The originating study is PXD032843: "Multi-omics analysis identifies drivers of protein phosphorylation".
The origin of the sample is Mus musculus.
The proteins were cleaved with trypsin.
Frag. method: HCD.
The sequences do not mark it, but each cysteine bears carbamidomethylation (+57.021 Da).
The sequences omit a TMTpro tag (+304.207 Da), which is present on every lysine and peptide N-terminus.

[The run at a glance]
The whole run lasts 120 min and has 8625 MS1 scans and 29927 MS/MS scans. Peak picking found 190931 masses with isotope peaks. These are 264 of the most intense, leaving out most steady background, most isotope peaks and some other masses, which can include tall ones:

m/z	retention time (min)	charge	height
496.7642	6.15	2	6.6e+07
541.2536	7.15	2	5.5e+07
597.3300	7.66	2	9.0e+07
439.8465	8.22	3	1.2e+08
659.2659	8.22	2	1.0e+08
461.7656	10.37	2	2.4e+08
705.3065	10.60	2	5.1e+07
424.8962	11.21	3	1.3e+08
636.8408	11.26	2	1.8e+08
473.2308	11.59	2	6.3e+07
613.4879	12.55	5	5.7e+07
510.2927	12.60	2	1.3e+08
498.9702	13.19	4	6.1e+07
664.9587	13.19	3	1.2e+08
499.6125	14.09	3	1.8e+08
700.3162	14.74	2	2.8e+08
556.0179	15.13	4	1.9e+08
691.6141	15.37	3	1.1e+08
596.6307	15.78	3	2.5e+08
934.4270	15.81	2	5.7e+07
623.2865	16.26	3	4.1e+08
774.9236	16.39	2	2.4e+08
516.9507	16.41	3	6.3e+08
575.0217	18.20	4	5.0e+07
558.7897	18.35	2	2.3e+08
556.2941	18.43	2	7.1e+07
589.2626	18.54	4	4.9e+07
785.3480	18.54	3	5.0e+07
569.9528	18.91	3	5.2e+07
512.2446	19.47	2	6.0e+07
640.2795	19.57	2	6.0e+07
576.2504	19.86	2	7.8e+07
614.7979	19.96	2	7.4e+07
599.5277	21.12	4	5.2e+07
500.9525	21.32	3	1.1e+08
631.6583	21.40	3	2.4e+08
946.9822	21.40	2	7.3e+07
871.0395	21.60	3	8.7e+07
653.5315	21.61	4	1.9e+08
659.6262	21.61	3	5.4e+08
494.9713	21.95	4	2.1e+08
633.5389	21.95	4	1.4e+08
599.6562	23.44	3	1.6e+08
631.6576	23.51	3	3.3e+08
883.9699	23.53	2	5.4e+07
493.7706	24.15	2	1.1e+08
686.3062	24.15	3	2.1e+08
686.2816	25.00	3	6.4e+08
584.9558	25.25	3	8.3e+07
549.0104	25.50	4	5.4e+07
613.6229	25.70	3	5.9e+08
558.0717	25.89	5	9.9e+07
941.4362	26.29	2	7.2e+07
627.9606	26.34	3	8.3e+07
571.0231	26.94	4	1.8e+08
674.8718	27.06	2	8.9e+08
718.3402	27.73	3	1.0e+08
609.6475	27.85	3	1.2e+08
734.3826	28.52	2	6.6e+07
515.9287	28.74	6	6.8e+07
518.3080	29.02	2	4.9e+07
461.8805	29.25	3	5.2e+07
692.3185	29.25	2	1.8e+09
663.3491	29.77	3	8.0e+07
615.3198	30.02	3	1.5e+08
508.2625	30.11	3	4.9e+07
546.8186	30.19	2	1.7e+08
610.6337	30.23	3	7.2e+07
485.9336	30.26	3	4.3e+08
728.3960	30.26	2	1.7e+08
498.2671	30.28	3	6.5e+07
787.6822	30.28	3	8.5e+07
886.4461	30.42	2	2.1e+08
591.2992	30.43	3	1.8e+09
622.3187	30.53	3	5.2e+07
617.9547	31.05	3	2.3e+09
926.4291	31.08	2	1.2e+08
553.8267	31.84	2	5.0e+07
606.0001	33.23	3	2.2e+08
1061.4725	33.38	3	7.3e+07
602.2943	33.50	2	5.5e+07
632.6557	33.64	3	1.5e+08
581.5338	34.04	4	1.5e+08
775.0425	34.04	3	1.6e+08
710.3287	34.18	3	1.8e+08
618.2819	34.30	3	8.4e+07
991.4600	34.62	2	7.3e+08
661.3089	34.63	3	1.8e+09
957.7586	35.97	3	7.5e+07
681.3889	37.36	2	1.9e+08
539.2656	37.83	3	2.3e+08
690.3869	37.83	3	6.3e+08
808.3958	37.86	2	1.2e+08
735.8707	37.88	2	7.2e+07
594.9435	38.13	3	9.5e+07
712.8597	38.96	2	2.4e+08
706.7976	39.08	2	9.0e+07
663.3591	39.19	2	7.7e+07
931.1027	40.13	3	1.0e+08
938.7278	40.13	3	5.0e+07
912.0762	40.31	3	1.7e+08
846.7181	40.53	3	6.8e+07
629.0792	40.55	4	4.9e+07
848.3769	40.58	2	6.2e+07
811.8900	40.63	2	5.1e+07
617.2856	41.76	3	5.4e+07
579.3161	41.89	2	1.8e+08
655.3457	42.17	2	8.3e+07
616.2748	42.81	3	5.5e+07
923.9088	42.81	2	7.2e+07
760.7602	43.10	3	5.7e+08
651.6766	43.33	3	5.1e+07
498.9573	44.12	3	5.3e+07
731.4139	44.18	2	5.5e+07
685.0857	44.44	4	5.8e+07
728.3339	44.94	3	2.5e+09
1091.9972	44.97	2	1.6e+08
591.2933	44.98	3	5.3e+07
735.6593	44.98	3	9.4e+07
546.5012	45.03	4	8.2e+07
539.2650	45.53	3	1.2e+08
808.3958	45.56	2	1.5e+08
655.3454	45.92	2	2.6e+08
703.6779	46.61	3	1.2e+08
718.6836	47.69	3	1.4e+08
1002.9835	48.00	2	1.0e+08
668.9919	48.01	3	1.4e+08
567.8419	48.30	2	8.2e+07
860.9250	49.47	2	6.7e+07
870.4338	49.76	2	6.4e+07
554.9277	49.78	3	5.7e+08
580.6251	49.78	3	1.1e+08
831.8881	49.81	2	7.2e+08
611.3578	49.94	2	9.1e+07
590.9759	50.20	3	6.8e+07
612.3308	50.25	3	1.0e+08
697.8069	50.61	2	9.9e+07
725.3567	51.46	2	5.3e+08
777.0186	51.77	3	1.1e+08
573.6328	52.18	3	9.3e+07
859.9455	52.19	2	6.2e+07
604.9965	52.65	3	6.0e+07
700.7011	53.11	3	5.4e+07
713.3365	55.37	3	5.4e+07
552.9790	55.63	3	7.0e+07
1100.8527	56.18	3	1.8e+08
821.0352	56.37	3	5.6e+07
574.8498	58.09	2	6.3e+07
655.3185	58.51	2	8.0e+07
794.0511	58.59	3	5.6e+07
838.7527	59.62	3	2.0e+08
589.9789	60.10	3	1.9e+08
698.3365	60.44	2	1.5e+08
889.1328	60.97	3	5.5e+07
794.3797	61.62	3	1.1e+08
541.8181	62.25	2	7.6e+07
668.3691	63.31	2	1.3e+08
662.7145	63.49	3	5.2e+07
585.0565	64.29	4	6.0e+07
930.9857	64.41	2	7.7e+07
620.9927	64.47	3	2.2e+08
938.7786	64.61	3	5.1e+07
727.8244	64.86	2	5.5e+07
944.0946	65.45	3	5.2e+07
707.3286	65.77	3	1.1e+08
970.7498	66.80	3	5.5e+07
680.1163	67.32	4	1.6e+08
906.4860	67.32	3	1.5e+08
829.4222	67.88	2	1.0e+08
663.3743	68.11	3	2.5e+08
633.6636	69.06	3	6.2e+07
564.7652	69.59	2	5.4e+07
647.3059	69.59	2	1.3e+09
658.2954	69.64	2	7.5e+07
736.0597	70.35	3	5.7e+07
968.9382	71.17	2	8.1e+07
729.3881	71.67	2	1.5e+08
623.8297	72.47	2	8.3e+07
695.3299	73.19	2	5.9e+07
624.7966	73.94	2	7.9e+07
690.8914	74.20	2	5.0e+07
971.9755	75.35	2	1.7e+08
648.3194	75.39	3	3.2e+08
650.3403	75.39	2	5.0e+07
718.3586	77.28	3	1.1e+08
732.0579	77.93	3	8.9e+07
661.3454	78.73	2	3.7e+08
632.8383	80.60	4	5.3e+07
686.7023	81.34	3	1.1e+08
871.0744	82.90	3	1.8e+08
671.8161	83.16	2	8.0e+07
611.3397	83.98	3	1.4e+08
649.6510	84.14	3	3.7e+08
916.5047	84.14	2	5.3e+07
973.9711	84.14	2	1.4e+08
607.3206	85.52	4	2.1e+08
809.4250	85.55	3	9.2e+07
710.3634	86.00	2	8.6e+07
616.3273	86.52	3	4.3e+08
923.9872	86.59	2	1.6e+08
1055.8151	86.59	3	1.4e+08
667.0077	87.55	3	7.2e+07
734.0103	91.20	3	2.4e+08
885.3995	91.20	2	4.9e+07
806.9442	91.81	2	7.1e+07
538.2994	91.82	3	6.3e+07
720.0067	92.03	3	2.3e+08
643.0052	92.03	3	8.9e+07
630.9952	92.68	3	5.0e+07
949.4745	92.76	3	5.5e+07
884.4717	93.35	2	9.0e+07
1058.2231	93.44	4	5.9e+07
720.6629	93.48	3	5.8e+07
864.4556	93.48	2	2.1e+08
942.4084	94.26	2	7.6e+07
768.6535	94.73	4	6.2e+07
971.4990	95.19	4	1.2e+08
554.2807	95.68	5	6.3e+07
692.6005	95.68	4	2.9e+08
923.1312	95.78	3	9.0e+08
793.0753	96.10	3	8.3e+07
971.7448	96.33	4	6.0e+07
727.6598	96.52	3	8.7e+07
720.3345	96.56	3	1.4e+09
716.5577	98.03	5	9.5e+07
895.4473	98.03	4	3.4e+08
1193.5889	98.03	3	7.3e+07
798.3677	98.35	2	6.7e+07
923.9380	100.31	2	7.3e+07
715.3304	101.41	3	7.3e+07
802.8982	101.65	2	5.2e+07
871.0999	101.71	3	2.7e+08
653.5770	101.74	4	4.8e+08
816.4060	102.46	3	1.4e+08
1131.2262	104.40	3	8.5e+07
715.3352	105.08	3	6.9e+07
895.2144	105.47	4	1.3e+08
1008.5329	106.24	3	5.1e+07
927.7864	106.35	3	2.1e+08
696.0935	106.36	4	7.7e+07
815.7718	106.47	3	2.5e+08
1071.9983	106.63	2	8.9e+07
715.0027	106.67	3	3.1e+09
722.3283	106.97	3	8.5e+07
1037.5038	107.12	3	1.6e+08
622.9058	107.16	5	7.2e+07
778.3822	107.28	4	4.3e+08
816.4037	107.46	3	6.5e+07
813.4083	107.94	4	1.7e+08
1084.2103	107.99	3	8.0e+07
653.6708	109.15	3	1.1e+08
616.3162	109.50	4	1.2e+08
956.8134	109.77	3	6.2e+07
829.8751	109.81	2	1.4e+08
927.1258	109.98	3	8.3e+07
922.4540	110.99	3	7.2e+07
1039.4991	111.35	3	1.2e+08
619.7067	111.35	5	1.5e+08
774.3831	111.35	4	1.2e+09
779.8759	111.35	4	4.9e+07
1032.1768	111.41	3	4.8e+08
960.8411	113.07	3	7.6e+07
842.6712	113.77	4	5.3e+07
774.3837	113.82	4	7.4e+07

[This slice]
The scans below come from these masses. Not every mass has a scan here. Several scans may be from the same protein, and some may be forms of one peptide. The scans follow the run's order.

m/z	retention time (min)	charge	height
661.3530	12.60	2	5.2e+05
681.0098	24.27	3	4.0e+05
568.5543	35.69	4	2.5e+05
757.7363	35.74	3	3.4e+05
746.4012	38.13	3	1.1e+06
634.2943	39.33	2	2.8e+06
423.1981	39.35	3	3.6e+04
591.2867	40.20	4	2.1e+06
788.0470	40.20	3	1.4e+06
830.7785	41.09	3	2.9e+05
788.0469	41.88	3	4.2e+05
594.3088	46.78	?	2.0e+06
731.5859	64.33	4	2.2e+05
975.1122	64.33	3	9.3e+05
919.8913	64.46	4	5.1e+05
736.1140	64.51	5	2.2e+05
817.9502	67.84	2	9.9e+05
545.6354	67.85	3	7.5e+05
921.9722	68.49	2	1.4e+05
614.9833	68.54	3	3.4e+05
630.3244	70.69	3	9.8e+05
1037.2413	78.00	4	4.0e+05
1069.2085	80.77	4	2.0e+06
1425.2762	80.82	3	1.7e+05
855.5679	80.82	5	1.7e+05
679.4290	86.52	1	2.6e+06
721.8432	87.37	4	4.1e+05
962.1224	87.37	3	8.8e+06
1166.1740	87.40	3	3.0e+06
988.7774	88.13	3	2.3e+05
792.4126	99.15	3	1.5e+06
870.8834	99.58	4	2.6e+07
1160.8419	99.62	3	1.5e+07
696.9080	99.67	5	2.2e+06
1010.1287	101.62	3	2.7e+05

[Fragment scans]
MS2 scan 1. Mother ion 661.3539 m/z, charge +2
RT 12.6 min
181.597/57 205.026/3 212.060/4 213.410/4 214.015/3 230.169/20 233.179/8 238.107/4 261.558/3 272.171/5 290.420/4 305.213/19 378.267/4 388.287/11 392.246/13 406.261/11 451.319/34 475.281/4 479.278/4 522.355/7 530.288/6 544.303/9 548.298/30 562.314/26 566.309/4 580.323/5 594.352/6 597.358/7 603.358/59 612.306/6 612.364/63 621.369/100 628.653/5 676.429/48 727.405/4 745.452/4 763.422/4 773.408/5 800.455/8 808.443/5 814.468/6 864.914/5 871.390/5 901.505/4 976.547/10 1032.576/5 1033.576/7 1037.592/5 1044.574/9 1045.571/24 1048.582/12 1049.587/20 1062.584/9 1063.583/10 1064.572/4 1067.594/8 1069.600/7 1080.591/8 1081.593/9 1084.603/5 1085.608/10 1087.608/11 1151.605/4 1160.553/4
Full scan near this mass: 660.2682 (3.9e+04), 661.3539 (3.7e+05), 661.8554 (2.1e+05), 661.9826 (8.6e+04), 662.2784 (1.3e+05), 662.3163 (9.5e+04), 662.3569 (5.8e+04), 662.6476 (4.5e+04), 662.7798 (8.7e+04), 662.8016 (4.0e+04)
Candidate: SSS[Phospho]PGAK (confidence 0.98)
Interpreted peaks:
whole tag: 305.213
b1: 392.246
y1: 451.319
b2: 479.278
y2: 522.355
b3-98: 548.298
prec-98^2+: 612.364
y4: 676.429
y5-98: 745.452
b6-98: 773.408
b6: 871.390

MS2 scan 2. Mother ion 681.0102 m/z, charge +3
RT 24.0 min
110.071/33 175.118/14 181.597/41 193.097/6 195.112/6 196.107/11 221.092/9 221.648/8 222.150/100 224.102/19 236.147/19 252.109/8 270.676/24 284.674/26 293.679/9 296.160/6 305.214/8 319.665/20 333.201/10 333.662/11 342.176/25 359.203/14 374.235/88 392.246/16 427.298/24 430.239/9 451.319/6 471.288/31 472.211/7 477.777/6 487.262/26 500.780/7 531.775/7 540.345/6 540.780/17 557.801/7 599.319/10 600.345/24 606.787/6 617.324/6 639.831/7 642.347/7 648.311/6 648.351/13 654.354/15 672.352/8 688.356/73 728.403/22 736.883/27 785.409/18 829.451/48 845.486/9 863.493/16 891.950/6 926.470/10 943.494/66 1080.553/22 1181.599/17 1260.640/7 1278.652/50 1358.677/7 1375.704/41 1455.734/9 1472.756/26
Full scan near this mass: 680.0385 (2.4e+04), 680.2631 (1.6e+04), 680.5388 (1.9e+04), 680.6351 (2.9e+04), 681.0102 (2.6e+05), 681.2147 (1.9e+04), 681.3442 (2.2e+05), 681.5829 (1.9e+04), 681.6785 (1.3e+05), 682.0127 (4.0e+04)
Candidate: S[Phospho]PPPPTHNTQLGAPSR (confidence 0.99)
Interpreted peaks:
immonium H: 110.071
y1: 175.118
internal PP: 195.112
internal HN: 252.109
internal PPT: 296.160
whole tag: 305.214
y3-17: 342.176
y3: 359.203
y4: 430.239
b2-98: 471.288
b1: 472.211
y5: 487.262
b7-98^2+: 500.780
y10-18^2+: 531.775
y10^2+: 540.780
b8-98^2+: 557.801
y6: 600.345
b8^2+: 606.787
y12^2+: 639.831
b3-18: 648.311
prec-98^3+: 648.351
b10-98^2+: 672.352
y13^2+: 688.356
y7: 728.403
y14^2+: 736.883
y15^2+: 785.409
y8: 829.451
b6-98: 863.493
y9-17: 926.470
y9: 943.494
y10: 1080.553
y11: 1181.599
y12-18: 1260.640
y12: 1278.652
y13-17: 1358.677
y13: 1375.704
y14-17: 1455.734
y14: 1472.756

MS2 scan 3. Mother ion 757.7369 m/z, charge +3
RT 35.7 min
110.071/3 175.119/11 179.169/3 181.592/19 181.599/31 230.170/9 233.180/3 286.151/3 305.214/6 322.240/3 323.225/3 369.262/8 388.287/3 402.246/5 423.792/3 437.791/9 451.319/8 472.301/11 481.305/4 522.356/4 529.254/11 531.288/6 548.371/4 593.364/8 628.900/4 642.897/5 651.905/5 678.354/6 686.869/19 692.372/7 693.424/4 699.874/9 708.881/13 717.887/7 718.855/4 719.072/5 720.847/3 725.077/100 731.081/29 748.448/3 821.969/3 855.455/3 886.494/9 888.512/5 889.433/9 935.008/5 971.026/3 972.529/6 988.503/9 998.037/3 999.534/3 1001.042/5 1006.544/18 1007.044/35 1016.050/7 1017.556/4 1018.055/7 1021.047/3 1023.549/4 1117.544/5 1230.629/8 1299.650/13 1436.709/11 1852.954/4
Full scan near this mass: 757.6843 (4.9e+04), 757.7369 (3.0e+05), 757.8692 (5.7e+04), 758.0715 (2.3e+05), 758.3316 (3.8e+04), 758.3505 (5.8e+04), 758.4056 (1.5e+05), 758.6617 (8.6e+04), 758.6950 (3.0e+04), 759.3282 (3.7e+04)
Candidate: KHS[Phospho]LEVTQEEVQR (confidence 0.99)
Interpreted peaks:
immonium H: 110.071
y1: 175.119
y2-17: 286.151
whole tag: 305.214
b1^2+: 369.262
y3: 402.246
b2^2+: 437.791
b3-98^2+: 472.301
y4: 531.288
b5-98^2+: 593.364
b6-98^2+: 642.897
b7-98^2+: 693.424
y12-98^2+: 718.855
prec-98^3+: 725.077
b9-98^2+: 821.969
b10-98^2+: 886.494
y7: 889.433
y8: 988.503
y9: 1117.544
y10: 1230.629
y11-98: 1299.650
y12-98: 1436.709

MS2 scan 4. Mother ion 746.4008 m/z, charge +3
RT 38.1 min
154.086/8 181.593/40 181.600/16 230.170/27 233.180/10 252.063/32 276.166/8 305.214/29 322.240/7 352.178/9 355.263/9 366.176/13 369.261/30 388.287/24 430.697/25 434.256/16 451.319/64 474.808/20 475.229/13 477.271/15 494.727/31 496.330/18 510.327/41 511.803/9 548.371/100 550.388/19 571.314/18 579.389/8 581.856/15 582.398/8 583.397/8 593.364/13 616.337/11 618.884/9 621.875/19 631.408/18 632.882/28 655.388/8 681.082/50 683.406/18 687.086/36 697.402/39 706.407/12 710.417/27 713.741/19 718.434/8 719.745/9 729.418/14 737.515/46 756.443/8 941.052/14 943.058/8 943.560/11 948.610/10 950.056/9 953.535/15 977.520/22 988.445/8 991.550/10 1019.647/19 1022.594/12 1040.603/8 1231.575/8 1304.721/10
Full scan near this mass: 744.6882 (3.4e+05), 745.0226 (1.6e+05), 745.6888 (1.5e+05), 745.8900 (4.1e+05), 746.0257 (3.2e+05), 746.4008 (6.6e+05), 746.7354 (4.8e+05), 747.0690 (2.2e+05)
Candidate: KPNAPS[Phospho]GPAT[Phospho]PK (confidence 0.95)
Interpreted peaks:
whole tag: 305.214
b1^2+: 369.261
y1: 451.319
b3^2+: 474.808
b4^2+: 510.327
y2: 548.371
b6-98^2+: 593.364
b7-98^2+: 621.875
y3-98: 631.408
prec-98^3+: 713.741
b1: 737.515
b3: 948.610
b4: 1019.647

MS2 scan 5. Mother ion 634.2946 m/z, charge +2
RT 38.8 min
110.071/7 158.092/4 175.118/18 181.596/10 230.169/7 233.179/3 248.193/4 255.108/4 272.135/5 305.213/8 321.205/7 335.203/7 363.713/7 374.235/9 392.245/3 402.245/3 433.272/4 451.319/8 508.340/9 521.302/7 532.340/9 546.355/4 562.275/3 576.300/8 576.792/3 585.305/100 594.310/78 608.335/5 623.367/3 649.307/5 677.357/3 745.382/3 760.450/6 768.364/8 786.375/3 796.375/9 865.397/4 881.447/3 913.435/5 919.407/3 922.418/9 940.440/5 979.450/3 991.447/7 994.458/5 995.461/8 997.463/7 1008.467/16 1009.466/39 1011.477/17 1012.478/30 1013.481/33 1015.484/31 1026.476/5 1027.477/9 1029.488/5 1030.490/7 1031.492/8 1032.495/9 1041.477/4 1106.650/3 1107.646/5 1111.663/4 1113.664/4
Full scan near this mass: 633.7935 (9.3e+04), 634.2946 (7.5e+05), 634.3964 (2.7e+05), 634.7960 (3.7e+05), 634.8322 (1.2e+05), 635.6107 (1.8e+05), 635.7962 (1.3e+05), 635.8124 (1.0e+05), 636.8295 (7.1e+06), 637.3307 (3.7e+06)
Candidate: S[Phospho]FSCLNR (confidence 0.98)
Interpreted peaks:
y1-17: 158.092
y1: 175.118
y2-17: 272.135
whole tag: 305.213
y3: 402.245
b2-98: 521.302
y4: 562.275
prec-98^2+: 585.305
b3-98: 608.335
y5: 649.307
b4-98: 768.364
y6: 796.375
b5-98: 881.447

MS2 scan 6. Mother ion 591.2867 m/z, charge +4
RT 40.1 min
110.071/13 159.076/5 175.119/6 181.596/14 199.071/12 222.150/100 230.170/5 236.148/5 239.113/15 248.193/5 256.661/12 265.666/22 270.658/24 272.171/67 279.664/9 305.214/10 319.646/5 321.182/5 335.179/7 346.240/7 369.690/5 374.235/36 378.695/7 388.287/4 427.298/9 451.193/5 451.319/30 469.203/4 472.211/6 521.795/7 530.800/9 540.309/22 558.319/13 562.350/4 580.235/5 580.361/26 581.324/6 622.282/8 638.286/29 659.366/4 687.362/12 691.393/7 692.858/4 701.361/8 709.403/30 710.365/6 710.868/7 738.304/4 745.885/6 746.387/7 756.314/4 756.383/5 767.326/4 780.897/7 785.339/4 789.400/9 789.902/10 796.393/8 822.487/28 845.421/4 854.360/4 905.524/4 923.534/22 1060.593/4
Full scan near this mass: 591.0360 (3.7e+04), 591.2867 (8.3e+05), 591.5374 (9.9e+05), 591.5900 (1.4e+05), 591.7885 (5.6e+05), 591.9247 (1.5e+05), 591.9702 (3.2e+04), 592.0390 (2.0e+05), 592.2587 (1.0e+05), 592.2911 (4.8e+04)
Candidate: S[Phospho]PSESAEETHTLEEK (confidence 0.99)
Interpreted peaks:
immonium H: 110.071
whole tag: 305.214
y1: 451.319
internal ETHT: 469.203
b1: 472.211
y6-18^2+: 521.795
y6^2+: 530.800
b3-98: 558.319
y2-18: 562.350
y2: 580.361
y7^2+: 581.324
b3-18: 638.286
b4-98: 687.362
y3-18: 691.393
y9-18^2+: 701.361
y3: 709.403
y9^2+: 710.365
y9^2+ isotope: 710.868
y10^2+: 745.885
y10^2+ isotope: 746.387
b4-18: 767.326
b4: 785.339
y11^2+: 789.400
y11^2+ isotope: 789.902
y4: 822.487
b5-18: 854.360
y5-18: 905.524
y5: 923.534
y6: 1060.593

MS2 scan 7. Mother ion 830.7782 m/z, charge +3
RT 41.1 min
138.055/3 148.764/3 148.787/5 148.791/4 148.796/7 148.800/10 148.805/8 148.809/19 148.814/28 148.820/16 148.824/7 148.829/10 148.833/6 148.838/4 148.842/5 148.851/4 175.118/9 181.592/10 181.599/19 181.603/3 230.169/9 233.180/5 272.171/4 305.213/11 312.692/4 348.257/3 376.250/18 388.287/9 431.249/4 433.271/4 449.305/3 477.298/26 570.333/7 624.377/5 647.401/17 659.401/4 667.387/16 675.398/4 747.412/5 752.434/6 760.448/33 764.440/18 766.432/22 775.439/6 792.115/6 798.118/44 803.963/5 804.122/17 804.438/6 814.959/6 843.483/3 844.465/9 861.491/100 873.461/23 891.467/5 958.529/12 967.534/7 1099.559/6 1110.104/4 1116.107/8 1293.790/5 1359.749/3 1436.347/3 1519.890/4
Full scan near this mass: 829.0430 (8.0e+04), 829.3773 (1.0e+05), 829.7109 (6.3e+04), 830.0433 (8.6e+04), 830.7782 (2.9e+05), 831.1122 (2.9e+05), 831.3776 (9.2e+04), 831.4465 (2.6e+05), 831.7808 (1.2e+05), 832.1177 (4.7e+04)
Candidate: ATPTES[Phospho]PEKPPPPAVQR (confidence 0.99)
Interpreted peaks:
y1: 175.118
whole tag: 305.213
a1: 348.257
b1: 376.250
y8^2+: 431.249
a2: 449.305
b2: 477.298
y5: 570.333
y9^2+: 647.401
internal PEK: 659.401
y6: 667.387
b4: 675.398
y7-17: 747.412
y11^2+: 760.448
y7: 764.440
b9-98^2+: 766.432
prec-98^3+: 798.118
b5: 804.438
b10-98^2+: 814.959
y8-17: 844.465
y8: 861.491
b6-98: 873.461
y15-98^2+: 958.529
b8-98: 1099.559
y9: 1293.790
y11: 1519.890

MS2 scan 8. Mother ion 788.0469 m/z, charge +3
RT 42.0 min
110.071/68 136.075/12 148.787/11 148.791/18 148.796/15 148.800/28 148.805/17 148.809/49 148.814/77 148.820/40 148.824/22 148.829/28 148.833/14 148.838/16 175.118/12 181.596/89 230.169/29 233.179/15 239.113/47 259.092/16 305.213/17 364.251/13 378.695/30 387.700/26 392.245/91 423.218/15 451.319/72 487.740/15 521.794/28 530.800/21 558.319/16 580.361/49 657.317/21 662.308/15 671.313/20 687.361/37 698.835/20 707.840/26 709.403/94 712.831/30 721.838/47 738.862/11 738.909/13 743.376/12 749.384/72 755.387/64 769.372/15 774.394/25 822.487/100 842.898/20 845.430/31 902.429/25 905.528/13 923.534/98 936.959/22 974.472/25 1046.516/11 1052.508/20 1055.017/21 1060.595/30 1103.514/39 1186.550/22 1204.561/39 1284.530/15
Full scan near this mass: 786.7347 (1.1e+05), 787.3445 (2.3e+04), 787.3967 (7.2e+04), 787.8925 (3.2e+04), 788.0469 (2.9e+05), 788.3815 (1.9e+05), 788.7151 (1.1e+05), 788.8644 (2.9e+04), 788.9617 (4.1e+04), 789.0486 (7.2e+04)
The same neutral mass as scan 6, at another charge, but 2 min later. A modification may sit on another residue here, which would move the fragments between the two sites. Shared peaks include that scan's y1, y2, y3, y4, y5, y6 and y6^2+.
Candidate: SPS[Phospho]ESAEETHTLEEK (confidence 0.65); SPSES[Phospho]AEETHTLEEK (confidence 0.30); S[Phospho]PSESAEETHTLEEK (confidence 0.05)
Interpreted peaks for the leading candidate:
immonium H: 110.071
internal TH: 239.113
internal EE: 259.092
whole tag: 305.213
a1: 364.251
b1: 392.245
y1: 451.319
y6-18^2+: 521.794
y6^2+: 530.800
b3-98: 558.319
y2: 580.361
b10-98^2+: 671.313
b4-98: 687.361
y3: 709.403
b11-98^2+: 721.838
prec-98^3+: 755.387
b5-98: 774.394
y4: 822.487
b13-98^2+: 842.898
b6-98: 845.430
y5-18: 905.528
y5: 923.534
y14-98^2+: 936.959
b7-98: 974.472
y6: 1060.595
b8-98: 1103.514
b9-98: 1204.561
b9-18: 1284.530

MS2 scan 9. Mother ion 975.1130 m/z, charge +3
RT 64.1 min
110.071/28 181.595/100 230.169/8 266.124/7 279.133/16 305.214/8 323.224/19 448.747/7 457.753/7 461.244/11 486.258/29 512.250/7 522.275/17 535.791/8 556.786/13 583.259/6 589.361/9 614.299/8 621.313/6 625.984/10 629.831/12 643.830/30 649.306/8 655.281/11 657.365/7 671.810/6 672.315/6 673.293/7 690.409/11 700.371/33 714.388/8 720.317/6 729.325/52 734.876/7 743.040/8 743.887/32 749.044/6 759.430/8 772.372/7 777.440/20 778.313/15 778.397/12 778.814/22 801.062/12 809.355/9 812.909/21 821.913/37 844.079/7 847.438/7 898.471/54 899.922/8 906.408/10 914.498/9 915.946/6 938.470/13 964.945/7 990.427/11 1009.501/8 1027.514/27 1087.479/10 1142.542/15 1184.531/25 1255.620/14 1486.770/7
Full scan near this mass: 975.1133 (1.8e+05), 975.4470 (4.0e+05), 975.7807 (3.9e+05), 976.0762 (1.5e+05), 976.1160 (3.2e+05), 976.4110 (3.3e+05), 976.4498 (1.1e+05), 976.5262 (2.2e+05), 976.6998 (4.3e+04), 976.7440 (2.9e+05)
Candidate: GLNTSHES[Phospho]DDDILDEPSGPVGTQR (confidence 0.99)
Interpreted peaks:
immonium H: 110.071
whole tag: 305.214
b6-18^2+: 448.747
b6^2+: 457.753
y4: 461.244
b7^2+: 522.275
b8-98^2+: 556.786
b3: 589.361
b9-98^2+: 614.299
y6: 657.365
b10-98^2+: 671.810
b10-98^2+ isotope: 672.315
b4: 690.409
y7: 714.388
b11-98^2+: 729.325
b5-18: 759.430
b5: 777.440
b11^2+: 778.313
b11^2+ isotope: 778.814
y9: 898.471
b14-98^2+: 899.922
b6: 914.498
y10-18: 1009.501
y10: 1027.514
y11: 1142.542
y12: 1255.620

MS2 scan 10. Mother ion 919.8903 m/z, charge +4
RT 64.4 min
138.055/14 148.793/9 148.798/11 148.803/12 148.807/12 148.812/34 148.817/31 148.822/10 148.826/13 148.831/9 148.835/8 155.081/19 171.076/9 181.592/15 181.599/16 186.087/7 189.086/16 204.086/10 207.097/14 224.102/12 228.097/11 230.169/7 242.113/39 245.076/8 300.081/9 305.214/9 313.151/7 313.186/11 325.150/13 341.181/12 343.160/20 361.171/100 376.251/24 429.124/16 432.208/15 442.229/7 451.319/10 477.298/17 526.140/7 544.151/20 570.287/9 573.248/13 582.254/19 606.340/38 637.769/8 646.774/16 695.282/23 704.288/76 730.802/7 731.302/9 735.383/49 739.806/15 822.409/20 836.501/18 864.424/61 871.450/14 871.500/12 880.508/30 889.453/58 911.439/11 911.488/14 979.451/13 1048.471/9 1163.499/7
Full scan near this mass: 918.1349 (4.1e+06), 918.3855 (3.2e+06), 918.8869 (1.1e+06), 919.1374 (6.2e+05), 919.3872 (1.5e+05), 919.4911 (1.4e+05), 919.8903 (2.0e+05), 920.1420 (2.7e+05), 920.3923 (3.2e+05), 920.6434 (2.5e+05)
Candidate: ATEEEDS[Phospho]DEDAVLAPSGVTGAGTGDEGDGQAPGST (confidence 0.85); something else (confidence 0.15)
Interpreted peaks:
internal GAG: 186.087
y2-18: 189.086
y2: 207.097
internal PSG-18: 224.102
internal PSG: 242.113
whole tag: 305.214
internal APSG: 313.151
internal PSGV: 341.181
y4-18: 343.160
y4: 361.171
b1: 376.251
y5: 432.208
internal PSGVT: 442.229
b2: 477.298
b3: 606.340
b4: 735.383
b5: 864.424
b6: 979.451
b7-98: 1048.471
b8-98: 1163.499

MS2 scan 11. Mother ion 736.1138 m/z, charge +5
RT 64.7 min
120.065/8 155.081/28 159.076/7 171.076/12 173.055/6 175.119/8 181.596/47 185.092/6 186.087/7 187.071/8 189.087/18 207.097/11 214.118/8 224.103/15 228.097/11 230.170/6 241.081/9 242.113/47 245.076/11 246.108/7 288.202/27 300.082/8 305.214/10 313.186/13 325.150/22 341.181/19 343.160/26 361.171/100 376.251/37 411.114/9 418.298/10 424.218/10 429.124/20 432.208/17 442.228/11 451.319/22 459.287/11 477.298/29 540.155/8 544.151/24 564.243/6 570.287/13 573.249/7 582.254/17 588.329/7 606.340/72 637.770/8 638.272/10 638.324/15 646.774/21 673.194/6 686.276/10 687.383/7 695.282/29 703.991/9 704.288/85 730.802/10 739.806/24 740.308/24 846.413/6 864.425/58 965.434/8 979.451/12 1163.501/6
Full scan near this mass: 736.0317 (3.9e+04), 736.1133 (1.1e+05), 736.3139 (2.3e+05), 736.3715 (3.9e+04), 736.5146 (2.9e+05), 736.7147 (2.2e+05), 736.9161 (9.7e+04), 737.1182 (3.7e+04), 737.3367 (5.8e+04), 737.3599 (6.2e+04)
The same neutral mass as scan 10, in a different charge state and at about the same time. Shared peaks include scan 10's b1, b2, b3, b5, b6, y2, y4 and y5.
Candidate: ATEEEDS[Phospho]DEDAVLAPSGVTGAGTGDEGDGQAPGST (confidence 0.90)
Interpreted peaks:
y1: 120.065
internal GAG: 186.087
y2-18: 189.087
y2: 207.097
internal PSG-18: 224.103
internal PSG: 242.113
y3-18: 246.108
whole tag: 305.214
internal PSGV: 341.181
y4-18: 343.160
y4: 361.171
b1: 376.251
y5: 432.208
internal PSGVT: 442.228
b2-18: 459.287
b2: 477.298
b3-18: 588.329
b3: 606.340
b5-18: 846.413
b5: 864.425
b6: 979.451
b8-98: 1163.501

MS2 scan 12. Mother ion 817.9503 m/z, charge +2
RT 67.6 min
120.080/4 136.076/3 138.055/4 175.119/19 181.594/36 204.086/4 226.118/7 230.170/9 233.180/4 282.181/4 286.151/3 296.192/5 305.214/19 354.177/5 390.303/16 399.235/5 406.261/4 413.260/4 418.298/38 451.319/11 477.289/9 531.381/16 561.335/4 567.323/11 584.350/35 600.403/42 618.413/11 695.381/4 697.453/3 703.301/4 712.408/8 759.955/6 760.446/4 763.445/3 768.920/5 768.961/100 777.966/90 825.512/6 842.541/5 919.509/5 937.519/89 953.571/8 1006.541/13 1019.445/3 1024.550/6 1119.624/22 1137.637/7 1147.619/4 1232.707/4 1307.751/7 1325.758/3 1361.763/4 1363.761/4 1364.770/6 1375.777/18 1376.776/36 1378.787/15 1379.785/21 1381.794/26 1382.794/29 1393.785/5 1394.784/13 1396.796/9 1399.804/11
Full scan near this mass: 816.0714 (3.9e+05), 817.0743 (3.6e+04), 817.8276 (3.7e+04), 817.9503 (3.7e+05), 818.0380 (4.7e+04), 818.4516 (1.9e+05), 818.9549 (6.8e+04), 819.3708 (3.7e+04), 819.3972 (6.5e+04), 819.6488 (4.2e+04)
Candidate: LLS[Phospho]PQQPALQR (confidence 0.99)
Interpreted peaks:
y1: 175.119
internal PQ: 226.118
internal PAL: 282.181
y2-17: 286.151
whole tag: 305.214
internal PQQ: 354.177
a1: 390.303
y3-17: 399.235
b1: 418.298
b2: 531.381
y5-17: 567.323
y5: 584.350
b3-98: 600.403
y6-17: 695.381
b4-98: 697.453
y6: 712.408
prec-98^2+: 768.961
b5-98: 825.512
y8: 937.519
b6-98: 953.571
y9-98: 1006.541
y10-98: 1119.624

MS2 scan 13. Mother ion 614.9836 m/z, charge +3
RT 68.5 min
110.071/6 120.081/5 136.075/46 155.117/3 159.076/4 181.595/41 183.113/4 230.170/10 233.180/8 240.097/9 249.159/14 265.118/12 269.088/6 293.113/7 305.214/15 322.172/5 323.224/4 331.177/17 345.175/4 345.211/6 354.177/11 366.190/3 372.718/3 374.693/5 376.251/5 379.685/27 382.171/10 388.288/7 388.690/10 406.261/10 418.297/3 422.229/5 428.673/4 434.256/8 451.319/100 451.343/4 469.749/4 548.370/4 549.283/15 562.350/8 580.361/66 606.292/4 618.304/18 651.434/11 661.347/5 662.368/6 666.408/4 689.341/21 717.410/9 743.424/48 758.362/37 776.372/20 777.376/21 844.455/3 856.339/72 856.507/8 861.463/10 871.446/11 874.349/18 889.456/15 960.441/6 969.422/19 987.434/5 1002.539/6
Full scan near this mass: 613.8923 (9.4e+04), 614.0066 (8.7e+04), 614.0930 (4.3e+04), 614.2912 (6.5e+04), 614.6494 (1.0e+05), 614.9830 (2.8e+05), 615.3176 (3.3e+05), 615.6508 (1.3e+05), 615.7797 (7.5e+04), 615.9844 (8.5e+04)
Candidate: EDS[Phospho]ASLLYEK (confidence 0.99)
Interpreted peaks:
immonium Y: 136.075
internal AS: 159.076
internal YE-28: 265.118
internal YE: 293.113
whole tag: 305.214
a1: 406.261
b1: 434.256
y1: 451.319
b2: 549.283
y2-18: 562.350
y2: 580.361
b3-98: 618.304
b4-98: 689.341
y3: 743.424
b5-98: 776.372
b5-18: 856.339
y4: 856.507
b5: 874.349
b6-98: 889.456
b6-18: 969.422
b6: 987.434
b7-98: 1002.539

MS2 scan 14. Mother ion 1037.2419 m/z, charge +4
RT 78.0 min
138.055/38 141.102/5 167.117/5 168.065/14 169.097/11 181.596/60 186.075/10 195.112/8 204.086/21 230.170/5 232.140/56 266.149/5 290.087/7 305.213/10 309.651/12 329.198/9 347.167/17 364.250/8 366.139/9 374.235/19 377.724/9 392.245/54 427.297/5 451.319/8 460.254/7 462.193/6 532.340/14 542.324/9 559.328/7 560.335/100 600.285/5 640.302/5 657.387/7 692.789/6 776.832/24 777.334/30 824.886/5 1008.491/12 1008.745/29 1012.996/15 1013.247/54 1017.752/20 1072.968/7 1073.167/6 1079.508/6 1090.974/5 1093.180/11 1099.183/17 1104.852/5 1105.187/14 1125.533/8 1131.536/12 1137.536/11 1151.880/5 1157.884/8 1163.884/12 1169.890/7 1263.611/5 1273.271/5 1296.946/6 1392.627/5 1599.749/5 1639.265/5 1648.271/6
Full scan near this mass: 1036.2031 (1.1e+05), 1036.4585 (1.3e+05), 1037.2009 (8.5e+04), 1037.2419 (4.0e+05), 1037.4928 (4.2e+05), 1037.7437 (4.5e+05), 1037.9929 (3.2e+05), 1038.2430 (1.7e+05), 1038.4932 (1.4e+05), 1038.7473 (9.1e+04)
Candidate: SPAPPPPAVFPAARPEPGEGLSS[Phospho]PAGGSYETGDRDDGR (confidence 0.50); SPAPPPPAVFPAARPEPGEGLS[Phospho]SPAGGSYETGDRDDGR (confidence 0.05); something else (confidence 0.45)
Interpreted peaks for the leading candidate:
y2: 232.140
internal PAP: 266.149
whole tag: 305.213
y5^2+: 309.651
y3: 347.167
a1: 364.250
b1: 392.245
internal PAPPP: 460.254
y4: 462.193
a3: 532.340
b3-18: 542.324
b3: 560.335
y5-18: 600.285
b4: 657.387
y13^2+: 692.789
y15^2+: 776.832
y15^2+ isotope: 777.334

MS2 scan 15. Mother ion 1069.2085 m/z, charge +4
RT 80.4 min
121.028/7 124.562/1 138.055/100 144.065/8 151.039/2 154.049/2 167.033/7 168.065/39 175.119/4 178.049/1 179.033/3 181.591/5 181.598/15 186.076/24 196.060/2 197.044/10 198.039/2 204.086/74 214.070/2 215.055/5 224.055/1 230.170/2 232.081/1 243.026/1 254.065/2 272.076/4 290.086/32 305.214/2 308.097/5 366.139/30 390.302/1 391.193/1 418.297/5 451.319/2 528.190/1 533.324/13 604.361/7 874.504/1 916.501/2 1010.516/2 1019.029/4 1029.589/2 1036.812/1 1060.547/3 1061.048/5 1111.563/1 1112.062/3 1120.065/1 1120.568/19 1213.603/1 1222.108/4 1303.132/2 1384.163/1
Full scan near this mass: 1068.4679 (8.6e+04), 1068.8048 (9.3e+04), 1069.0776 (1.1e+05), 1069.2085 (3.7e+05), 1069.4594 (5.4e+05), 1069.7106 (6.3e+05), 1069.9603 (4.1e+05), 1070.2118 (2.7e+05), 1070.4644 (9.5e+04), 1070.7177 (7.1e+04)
Candidate: LDAPTNLQFVN[Glycan:HexNAc4Hex5NeuGc2]ETDR (confidence 0.90)
Interpreted peaks:
HexNAc fragment: 138.055
HexNAc fragment: 144.065
HexNAc-2H2O: 168.065
y1: 175.119
HexNAc-H2O: 186.076
HexNAc: 204.086
NeuGc-H2O: 290.086
whole tag: 305.214
NeuGc: 308.097
HexHexNAc: 366.139
a1: 390.302
y3: 391.193
b1: 418.297
Hex2HexNAc: 528.190
b2: 533.324
b3: 604.361
b6: 916.501
Y0^2+: 1019.029
b7: 1029.589
Y1^2+: 1120.568
Y2^2+: 1222.108
Y3^2+: 1303.132
Y4^2+: 1384.163

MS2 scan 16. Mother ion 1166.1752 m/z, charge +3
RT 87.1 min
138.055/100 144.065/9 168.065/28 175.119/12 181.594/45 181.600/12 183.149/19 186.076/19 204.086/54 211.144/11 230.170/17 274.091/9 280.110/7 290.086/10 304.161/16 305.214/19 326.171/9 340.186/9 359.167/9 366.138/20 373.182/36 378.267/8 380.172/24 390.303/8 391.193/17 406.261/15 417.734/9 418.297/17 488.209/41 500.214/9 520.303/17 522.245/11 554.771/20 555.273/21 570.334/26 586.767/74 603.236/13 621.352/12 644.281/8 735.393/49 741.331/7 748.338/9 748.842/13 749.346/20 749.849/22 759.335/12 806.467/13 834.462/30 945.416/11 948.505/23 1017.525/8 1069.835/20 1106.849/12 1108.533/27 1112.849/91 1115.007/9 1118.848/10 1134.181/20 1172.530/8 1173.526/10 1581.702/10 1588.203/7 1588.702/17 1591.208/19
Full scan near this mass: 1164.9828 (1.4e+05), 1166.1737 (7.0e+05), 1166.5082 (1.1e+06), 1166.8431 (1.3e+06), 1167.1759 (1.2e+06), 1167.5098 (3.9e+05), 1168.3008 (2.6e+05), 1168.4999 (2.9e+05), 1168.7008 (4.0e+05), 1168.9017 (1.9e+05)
Candidate: TNTNVNCPIECFM[Oxidation]PLDVQADRDDS[Phospho]RE (confidence 0.99)
Interpreted peaks:
y2: 304.161
whole tag: 305.214
internal PLD: 326.171
internal PIE: 340.186
y3-98: 373.182
a1: 378.267
y6-98^2+: 380.172
b1: 406.261
y4-98: 488.209
internal CPIE: 500.214
b2: 520.303
y10-98^2+: 586.767
y5-98: 603.236
b3: 621.352
y11-98^2+: 644.281
b4: 735.393
y13-98^2+: 749.346
y13-98^2+ isotope: 749.849
y6-98: 759.335
a5: 806.467
b5: 834.462
b6: 948.505
b7: 1108.533
y10-98: 1172.530
y10-98 isotope: 1173.526

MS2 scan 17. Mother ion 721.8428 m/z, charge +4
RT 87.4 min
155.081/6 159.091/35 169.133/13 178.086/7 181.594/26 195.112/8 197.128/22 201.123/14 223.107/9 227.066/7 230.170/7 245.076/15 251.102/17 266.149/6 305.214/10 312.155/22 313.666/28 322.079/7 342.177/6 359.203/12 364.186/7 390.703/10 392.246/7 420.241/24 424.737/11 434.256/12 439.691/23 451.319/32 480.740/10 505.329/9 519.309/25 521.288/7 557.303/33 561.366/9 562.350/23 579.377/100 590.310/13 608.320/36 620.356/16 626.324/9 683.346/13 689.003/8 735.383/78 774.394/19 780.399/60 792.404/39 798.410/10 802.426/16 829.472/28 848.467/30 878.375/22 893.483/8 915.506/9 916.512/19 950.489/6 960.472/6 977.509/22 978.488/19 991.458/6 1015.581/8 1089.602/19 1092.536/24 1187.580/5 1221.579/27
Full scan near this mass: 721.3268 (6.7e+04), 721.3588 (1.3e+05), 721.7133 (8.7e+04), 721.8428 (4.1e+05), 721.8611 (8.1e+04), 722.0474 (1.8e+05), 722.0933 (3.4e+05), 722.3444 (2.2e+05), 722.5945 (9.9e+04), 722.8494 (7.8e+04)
Candidate: ESSPSWSTDSSLEPVLPGS[Phospho]PTPSR (confidence 0.99)
Interpreted peaks:
immonium W: 159.091
whole tag: 305.214
y6-98^2+: 313.666
internal PGS[Phospho]: 322.079
y3-17: 342.177
y3: 359.203
y8-98^2+: 390.703
b1: 434.256
y8^2+: 439.691
b2: 521.288
y5: 557.303
b3-18: 590.310
b3: 608.320
y6-98: 626.324
y7-98: 683.346
b5-18: 774.394
y8-98: 780.399
b5: 792.404
y8: 878.375
y9-98: 893.483
a6: 950.489
b6-18: 960.472
b6: 978.488
y9: 991.458
y11-98: 1089.602
y11: 1187.580

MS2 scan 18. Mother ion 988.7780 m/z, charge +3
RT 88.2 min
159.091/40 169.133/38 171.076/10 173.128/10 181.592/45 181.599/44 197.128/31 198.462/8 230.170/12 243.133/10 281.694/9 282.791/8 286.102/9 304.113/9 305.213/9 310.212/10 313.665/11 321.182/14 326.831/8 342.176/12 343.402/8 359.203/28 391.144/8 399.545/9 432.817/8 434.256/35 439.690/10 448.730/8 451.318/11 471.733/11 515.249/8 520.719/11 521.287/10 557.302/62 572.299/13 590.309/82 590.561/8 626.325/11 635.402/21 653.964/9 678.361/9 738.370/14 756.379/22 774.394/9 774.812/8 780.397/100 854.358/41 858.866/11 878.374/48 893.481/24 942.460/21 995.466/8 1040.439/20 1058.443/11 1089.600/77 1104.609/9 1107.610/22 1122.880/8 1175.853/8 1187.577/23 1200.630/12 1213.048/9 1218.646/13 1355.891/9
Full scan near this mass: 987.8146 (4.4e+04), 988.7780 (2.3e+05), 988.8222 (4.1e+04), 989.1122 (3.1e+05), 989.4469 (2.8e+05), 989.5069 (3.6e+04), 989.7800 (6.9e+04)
Compared with scan 17, this peptide measures about 79.97 Da heavier. Recurring here: that scan's b1, b2, y3, y5, y8, y8^2+ and y11. Shifted by that mass: scan 17's b6 to 1058.443.
Candidate: ESS[Phospho]PSWSTDSSLEPVLPGS[Phospho]PTPSR (confidence 0.98)
Interpreted peaks:
immonium W: 159.091
internal PV-28: 169.133
internal PV: 197.128
internal LE: 243.133
internal STD-18: 286.102
internal STD: 304.113
whole tag: 305.213
internal PVL: 310.212
y6-98^2+: 313.665
y3-17: 342.176
y3: 359.203
internal STDS: 391.144
b1: 434.256
y8^2+: 439.690
b2: 521.287
y5: 557.302
b3-98: 590.309
y6-98: 626.325
b5-98: 774.394
y8-98: 780.397
b5-18: 854.358
y8: 878.374
y9-98: 893.481
b6-18: 1040.439
b6: 1058.443
y11-98: 1089.600
y11: 1187.577
y12-98: 1218.646

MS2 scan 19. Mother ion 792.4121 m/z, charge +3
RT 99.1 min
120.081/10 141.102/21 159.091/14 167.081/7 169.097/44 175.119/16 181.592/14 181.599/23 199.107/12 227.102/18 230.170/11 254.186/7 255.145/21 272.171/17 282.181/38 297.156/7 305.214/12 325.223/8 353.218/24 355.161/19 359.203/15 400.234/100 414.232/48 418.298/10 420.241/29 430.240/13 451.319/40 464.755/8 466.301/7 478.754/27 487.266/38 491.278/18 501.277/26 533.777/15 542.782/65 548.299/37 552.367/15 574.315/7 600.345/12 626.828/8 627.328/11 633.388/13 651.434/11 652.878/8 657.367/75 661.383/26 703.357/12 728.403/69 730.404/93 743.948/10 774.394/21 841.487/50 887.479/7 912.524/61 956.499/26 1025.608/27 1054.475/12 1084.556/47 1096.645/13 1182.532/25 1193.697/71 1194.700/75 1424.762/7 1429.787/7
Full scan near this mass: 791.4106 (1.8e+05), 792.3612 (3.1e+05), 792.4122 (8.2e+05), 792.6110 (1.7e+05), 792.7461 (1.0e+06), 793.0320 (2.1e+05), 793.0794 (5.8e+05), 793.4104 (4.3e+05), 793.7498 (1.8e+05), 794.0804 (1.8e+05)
Candidate: DAGLS[Phospho]PEQPALALAGVAASPR (confidence 0.99)
Interpreted peaks:
internal PA-28: 141.102
internal PA: 169.097
y1: 175.119
internal PE-28: 199.107
internal PE: 227.102
y2-17: 255.145
y2: 272.171
internal PAL: 282.181
internal QPA: 297.156
whole tag: 305.214
internal PALA: 353.218
internal PEQ: 355.161
y3: 359.203
b1: 420.241
y4: 430.240
internal PALAL: 466.301
b2: 491.278
y5: 501.277
b3: 548.299
y6: 600.345
a4: 633.388
y7: 657.367
b4: 661.383
y8: 728.403
b5-98: 730.404
y9: 841.487
y10: 912.524
b7-98: 956.499
y11: 1025.608
b7: 1054.475
b8-98: 1084.556
y12: 1096.645
b8: 1182.532
y13: 1193.697
y13 isotope: 1194.700

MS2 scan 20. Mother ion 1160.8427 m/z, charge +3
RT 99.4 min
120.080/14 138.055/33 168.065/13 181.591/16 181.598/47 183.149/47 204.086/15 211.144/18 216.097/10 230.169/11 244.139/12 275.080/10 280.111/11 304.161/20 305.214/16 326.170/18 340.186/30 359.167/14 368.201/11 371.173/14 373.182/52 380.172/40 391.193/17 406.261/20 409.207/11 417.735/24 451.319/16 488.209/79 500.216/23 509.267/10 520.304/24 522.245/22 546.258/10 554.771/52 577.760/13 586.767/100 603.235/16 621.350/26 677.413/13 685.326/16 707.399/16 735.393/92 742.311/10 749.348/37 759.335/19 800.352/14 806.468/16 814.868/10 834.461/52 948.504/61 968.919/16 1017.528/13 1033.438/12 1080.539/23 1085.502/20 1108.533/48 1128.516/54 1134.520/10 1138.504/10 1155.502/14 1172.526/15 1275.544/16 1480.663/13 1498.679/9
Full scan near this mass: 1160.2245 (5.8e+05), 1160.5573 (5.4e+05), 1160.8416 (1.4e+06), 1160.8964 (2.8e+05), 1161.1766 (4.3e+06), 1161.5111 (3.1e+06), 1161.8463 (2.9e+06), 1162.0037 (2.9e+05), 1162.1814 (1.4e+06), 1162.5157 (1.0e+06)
Against scan 16, this peptide measures about 16.00 Da lighter. Shared peaks include that scan's b1, b2, b3, b4, b5, b6, b7 and y2.
Candidate: TNTNVNCPIECFMPLDVQADRDDS[Phospho]RE (confidence 0.99)
Interpreted peaks:
immonium F: 120.080
internal PI-28: 183.149
internal PI: 211.144
internal NT: 216.097
internal NC: 275.080
y2: 304.161
whole tag: 305.214
internal PLD: 326.170
internal PIE: 340.186
internal CPI: 371.173
y3-98: 373.182
y6-98^2+: 380.172
b1: 406.261
y4-98: 488.209
internal CPIE: 500.216
b2: 520.304
y10-98^2+: 586.767
y5-98: 603.235
b3: 621.350
a4: 707.399
b4: 735.393
y13-98^2+: 749.348
y6-98: 759.335
a5: 806.468
y14-98^2+: 814.868
b5: 834.461
b6: 948.504
a7: 1080.539
b7: 1108.533
y10-98: 1172.526

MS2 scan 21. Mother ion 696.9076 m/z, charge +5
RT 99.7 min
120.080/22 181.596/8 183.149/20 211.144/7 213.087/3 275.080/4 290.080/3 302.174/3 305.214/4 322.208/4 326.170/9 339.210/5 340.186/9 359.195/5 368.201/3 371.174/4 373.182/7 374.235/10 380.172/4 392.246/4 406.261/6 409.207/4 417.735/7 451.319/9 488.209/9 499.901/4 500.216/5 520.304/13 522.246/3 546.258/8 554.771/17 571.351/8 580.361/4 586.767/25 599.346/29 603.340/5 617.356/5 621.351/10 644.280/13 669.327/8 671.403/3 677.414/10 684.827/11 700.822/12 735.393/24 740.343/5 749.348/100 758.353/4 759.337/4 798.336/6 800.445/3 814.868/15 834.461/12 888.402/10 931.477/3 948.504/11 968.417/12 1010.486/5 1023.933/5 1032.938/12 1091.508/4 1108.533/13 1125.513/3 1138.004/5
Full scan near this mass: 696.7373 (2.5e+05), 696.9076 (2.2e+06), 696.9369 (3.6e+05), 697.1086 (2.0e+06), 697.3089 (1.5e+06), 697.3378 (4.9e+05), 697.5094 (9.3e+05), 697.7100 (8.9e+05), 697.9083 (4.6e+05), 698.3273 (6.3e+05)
Same neutral mass as scan 20, in a different charge state and at about the same time. Shared peaks include scan 20's b1, b2, b3, b4, b5, b6 and b7.
Candidate: TNTNVNCPIECFMPLDVQADRDDS[Phospho]RE (confidence 0.99)
Interpreted peaks:
immonium F: 120.080
internal PI-28: 183.149
internal PI: 211.144
internal NC: 275.080
internal EC: 290.080
whole tag: 305.214
internal PLD: 326.170
internal PIE: 340.186
internal CPI: 371.174
y3-98: 373.182
y6-98^2+: 380.172
b1: 406.261
y4-98: 488.209
internal CPIE: 500.216
b2: 520.304
y10-98^2+: 586.767
b3-18: 603.340
b3: 621.351
y11-98^2+: 644.280
y12-98^2+: 700.822
b4: 735.393
y13-98^2+: 749.348
y6-98: 759.337
y13^2+: 798.336
y14-98^2+: 814.868
b5: 834.461
y15-98^2+: 888.402
b6-17: 931.477
b6: 948.504
y16-98^2+: 968.417
y17-98^2+: 1032.938
b7-17: 1091.508
b7: 1108.533
y19-98^2+: 1138.004

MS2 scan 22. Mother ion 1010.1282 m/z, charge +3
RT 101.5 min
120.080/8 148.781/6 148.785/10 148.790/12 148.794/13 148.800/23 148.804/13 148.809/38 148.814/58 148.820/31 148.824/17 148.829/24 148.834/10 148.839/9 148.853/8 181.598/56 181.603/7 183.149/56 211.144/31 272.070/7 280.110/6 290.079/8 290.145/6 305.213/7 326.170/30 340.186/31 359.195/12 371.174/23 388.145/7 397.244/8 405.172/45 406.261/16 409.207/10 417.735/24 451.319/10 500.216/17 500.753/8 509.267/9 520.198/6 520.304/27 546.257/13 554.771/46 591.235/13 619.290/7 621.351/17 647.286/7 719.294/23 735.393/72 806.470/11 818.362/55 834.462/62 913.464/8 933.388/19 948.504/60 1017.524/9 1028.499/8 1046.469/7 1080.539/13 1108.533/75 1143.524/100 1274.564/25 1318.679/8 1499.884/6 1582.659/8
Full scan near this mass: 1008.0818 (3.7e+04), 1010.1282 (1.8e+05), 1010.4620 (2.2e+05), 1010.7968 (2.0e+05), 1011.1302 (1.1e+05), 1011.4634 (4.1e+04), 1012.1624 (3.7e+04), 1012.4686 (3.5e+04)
Relative to scan 21, the neutral mass is about 452.14 Da lighter. Shared peaks include that scan's b1, b2, b3, b4, b5, b6 and b7.
Candidate: TNTNVNCPIECFMPLDVQADRDD (confidence 0.99)
Interpreted peaks:
immonium F: 120.080
internal PI-28: 183.149
internal PI: 211.144
internal EC-18: 272.070
internal EC: 290.079
whole tag: 305.213
internal PLD: 326.170
internal PIE: 340.186
internal CPI: 371.174
y3-17: 388.145
y3: 405.172
b1: 406.261
internal CPIE: 500.216
y4: 520.198
b2: 520.304
y5: 591.235
b3: 621.351
internal PIECF: 647.286
y6: 719.294
b4: 735.393
a5: 806.470
y7: 818.362
b5: 834.462
y8: 933.388
b6: 948.504
y9: 1046.469
a7: 1080.539
b7: 1108.533
y10: 1143.524
y11: 1274.564
b9: 1318.679

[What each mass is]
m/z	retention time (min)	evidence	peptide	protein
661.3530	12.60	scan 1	SSS[Phospho]PGAK	Nfatc2
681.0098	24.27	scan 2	S[Phospho]PPPPTHNTQLGAPSR	Mef2d
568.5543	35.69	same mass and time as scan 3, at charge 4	KHS[Phospho]LEVTQEEVQR	Mast4
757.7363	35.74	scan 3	KHS[Phospho]LEVTQEEVQR	Mast4
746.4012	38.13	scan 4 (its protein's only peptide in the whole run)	KPNAPS[Phospho]GPAT[Phospho]PK	Cavin1 (rests on one peptide)
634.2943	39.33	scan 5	S[Phospho]FSCLNR	Mast4
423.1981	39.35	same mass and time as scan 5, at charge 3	S[Phospho]FSCLNR	Mast4
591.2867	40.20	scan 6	S[Phospho]PSESAEETHTLEEK	Ranbp3
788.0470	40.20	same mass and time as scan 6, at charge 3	S[Phospho]PSESAEETHTLEEK	Ranbp3
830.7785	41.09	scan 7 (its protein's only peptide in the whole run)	ATPTES[Phospho]PEKPPPPAVQR	Uncharacterized protein C1orf198 homolog (Q8C3W1) (rests on one peptide)
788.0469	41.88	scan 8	SPS[Phospho]ESAEETHTLEEK (site uncertain)	Ranbp3
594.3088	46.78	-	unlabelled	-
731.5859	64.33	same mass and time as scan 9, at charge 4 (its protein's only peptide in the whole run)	GLNTSHES[Phospho]DDDILDEPSGPVGTQR	Arhgef16 (rests on one peptide)
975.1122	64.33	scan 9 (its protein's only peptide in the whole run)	GLNTSHES[Phospho]DDDILDEPSGPVGTQR	Arhgef16 (rests on one peptide)
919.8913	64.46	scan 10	ATEEEDS[Phospho]DEDAVLAPSGVTGAGTGDEGDGQAPGST	Ranbp3
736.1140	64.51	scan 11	ATEEEDS[Phospho]DEDAVLAPSGVTGAGTGDEGDGQAPGST	Ranbp3
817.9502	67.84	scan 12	LLS[Phospho]PQQPALQR	Mef2d
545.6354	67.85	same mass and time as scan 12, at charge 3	LLS[Phospho]PQQPALQR	Mef2d
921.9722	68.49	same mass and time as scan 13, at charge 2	EDS[Phospho]ASLLYEK	Mast4
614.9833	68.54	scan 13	EDS[Phospho]ASLLYEK	Mast4
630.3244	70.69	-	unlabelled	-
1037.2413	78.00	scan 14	SPAPPPPAVFPAARPEPGEGLSS[Phospho]PAGGSYETGDRDDGR (uncertain)	Mef2d, if the peptide is right
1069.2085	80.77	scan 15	LDAPTNLQFVN[Glycan:HexNAc4Hex5NeuGc2]ETDR	Fn1
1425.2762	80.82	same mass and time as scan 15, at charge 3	LDAPTNLQFVN[Glycan:HexNAc4Hex5NeuGc2]ETDR	Fn1
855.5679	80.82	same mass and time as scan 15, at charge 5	LDAPTNLQFVN[Glycan:HexNAc4Hex5NeuGc2]ETDR	Fn1
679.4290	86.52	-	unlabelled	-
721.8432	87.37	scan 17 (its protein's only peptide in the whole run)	ESSPSWSTDSSLEPVLPGS[Phospho]PTPSR	Limd1 (rests on one peptide)
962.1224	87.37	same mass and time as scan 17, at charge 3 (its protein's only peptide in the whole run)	ESSPSWSTDSSLEPVLPGS[Phospho]PTPSR	Limd1 (rests on one peptide)
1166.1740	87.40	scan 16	TNTNVNCPIECFM[Oxidation]PLDVQADRDDS[Phospho]RE	Fn1
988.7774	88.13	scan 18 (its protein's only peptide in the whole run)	ESS[Phospho]PSWSTDSSLEPVLPGS[Phospho]PTPSR	Limd1 (rests on one peptide)
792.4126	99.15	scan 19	DAGLS[Phospho]PEQPALALAGVAASPR	Nfatc2
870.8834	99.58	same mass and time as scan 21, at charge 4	TNTNVNCPIECFMPLDVQADRDDS[Phospho]RE	Fn1
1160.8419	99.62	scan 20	TNTNVNCPIECFMPLDVQADRDDS[Phospho]RE	Fn1
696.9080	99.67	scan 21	TNTNVNCPIECFMPLDVQADRDDS[Phospho]RE	Fn1
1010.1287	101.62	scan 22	TNTNVNCPIECFMPLDVQADRDD	Fn1

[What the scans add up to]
- Scans 1 and 19: 2 peptides of Nuclear factor of activated T-cells, cytoplasmic 2 (Nfatc2, Q60591). These scans cover residues 132-152 and 247-253 of its 927 residues.
- Scans 2 and 12: 2 peptides of Myocyte-specific enhancer factor 2D (Mef2d, Q63943). These scans cover residues 178-188 and 251-266 of its 514 residues. Scan 14 may belong here too.
- Scans 3, 5 and 13: 3 peptides of Microtubule-associated serine/threonine-protein kinase 4 (Mast4, Q811L6). These scans cover residues 1281-1287, 1463-1475 and 2051-2060 of its 2618 residues.
- Scans 6, 8, 10 and 11: 2 peptides of Ran-binding protein 3 (Ranbp3, Q9CT10). These scans cover residues 146-160 and 457-491 of its 491 residues.
- Scans 15, 16, 20, 21 and 22: 3 peptides of Fibronectin (Fn1, P11276). These scans cover residues 996-1010 and 2452-2477 of its 2477 residues.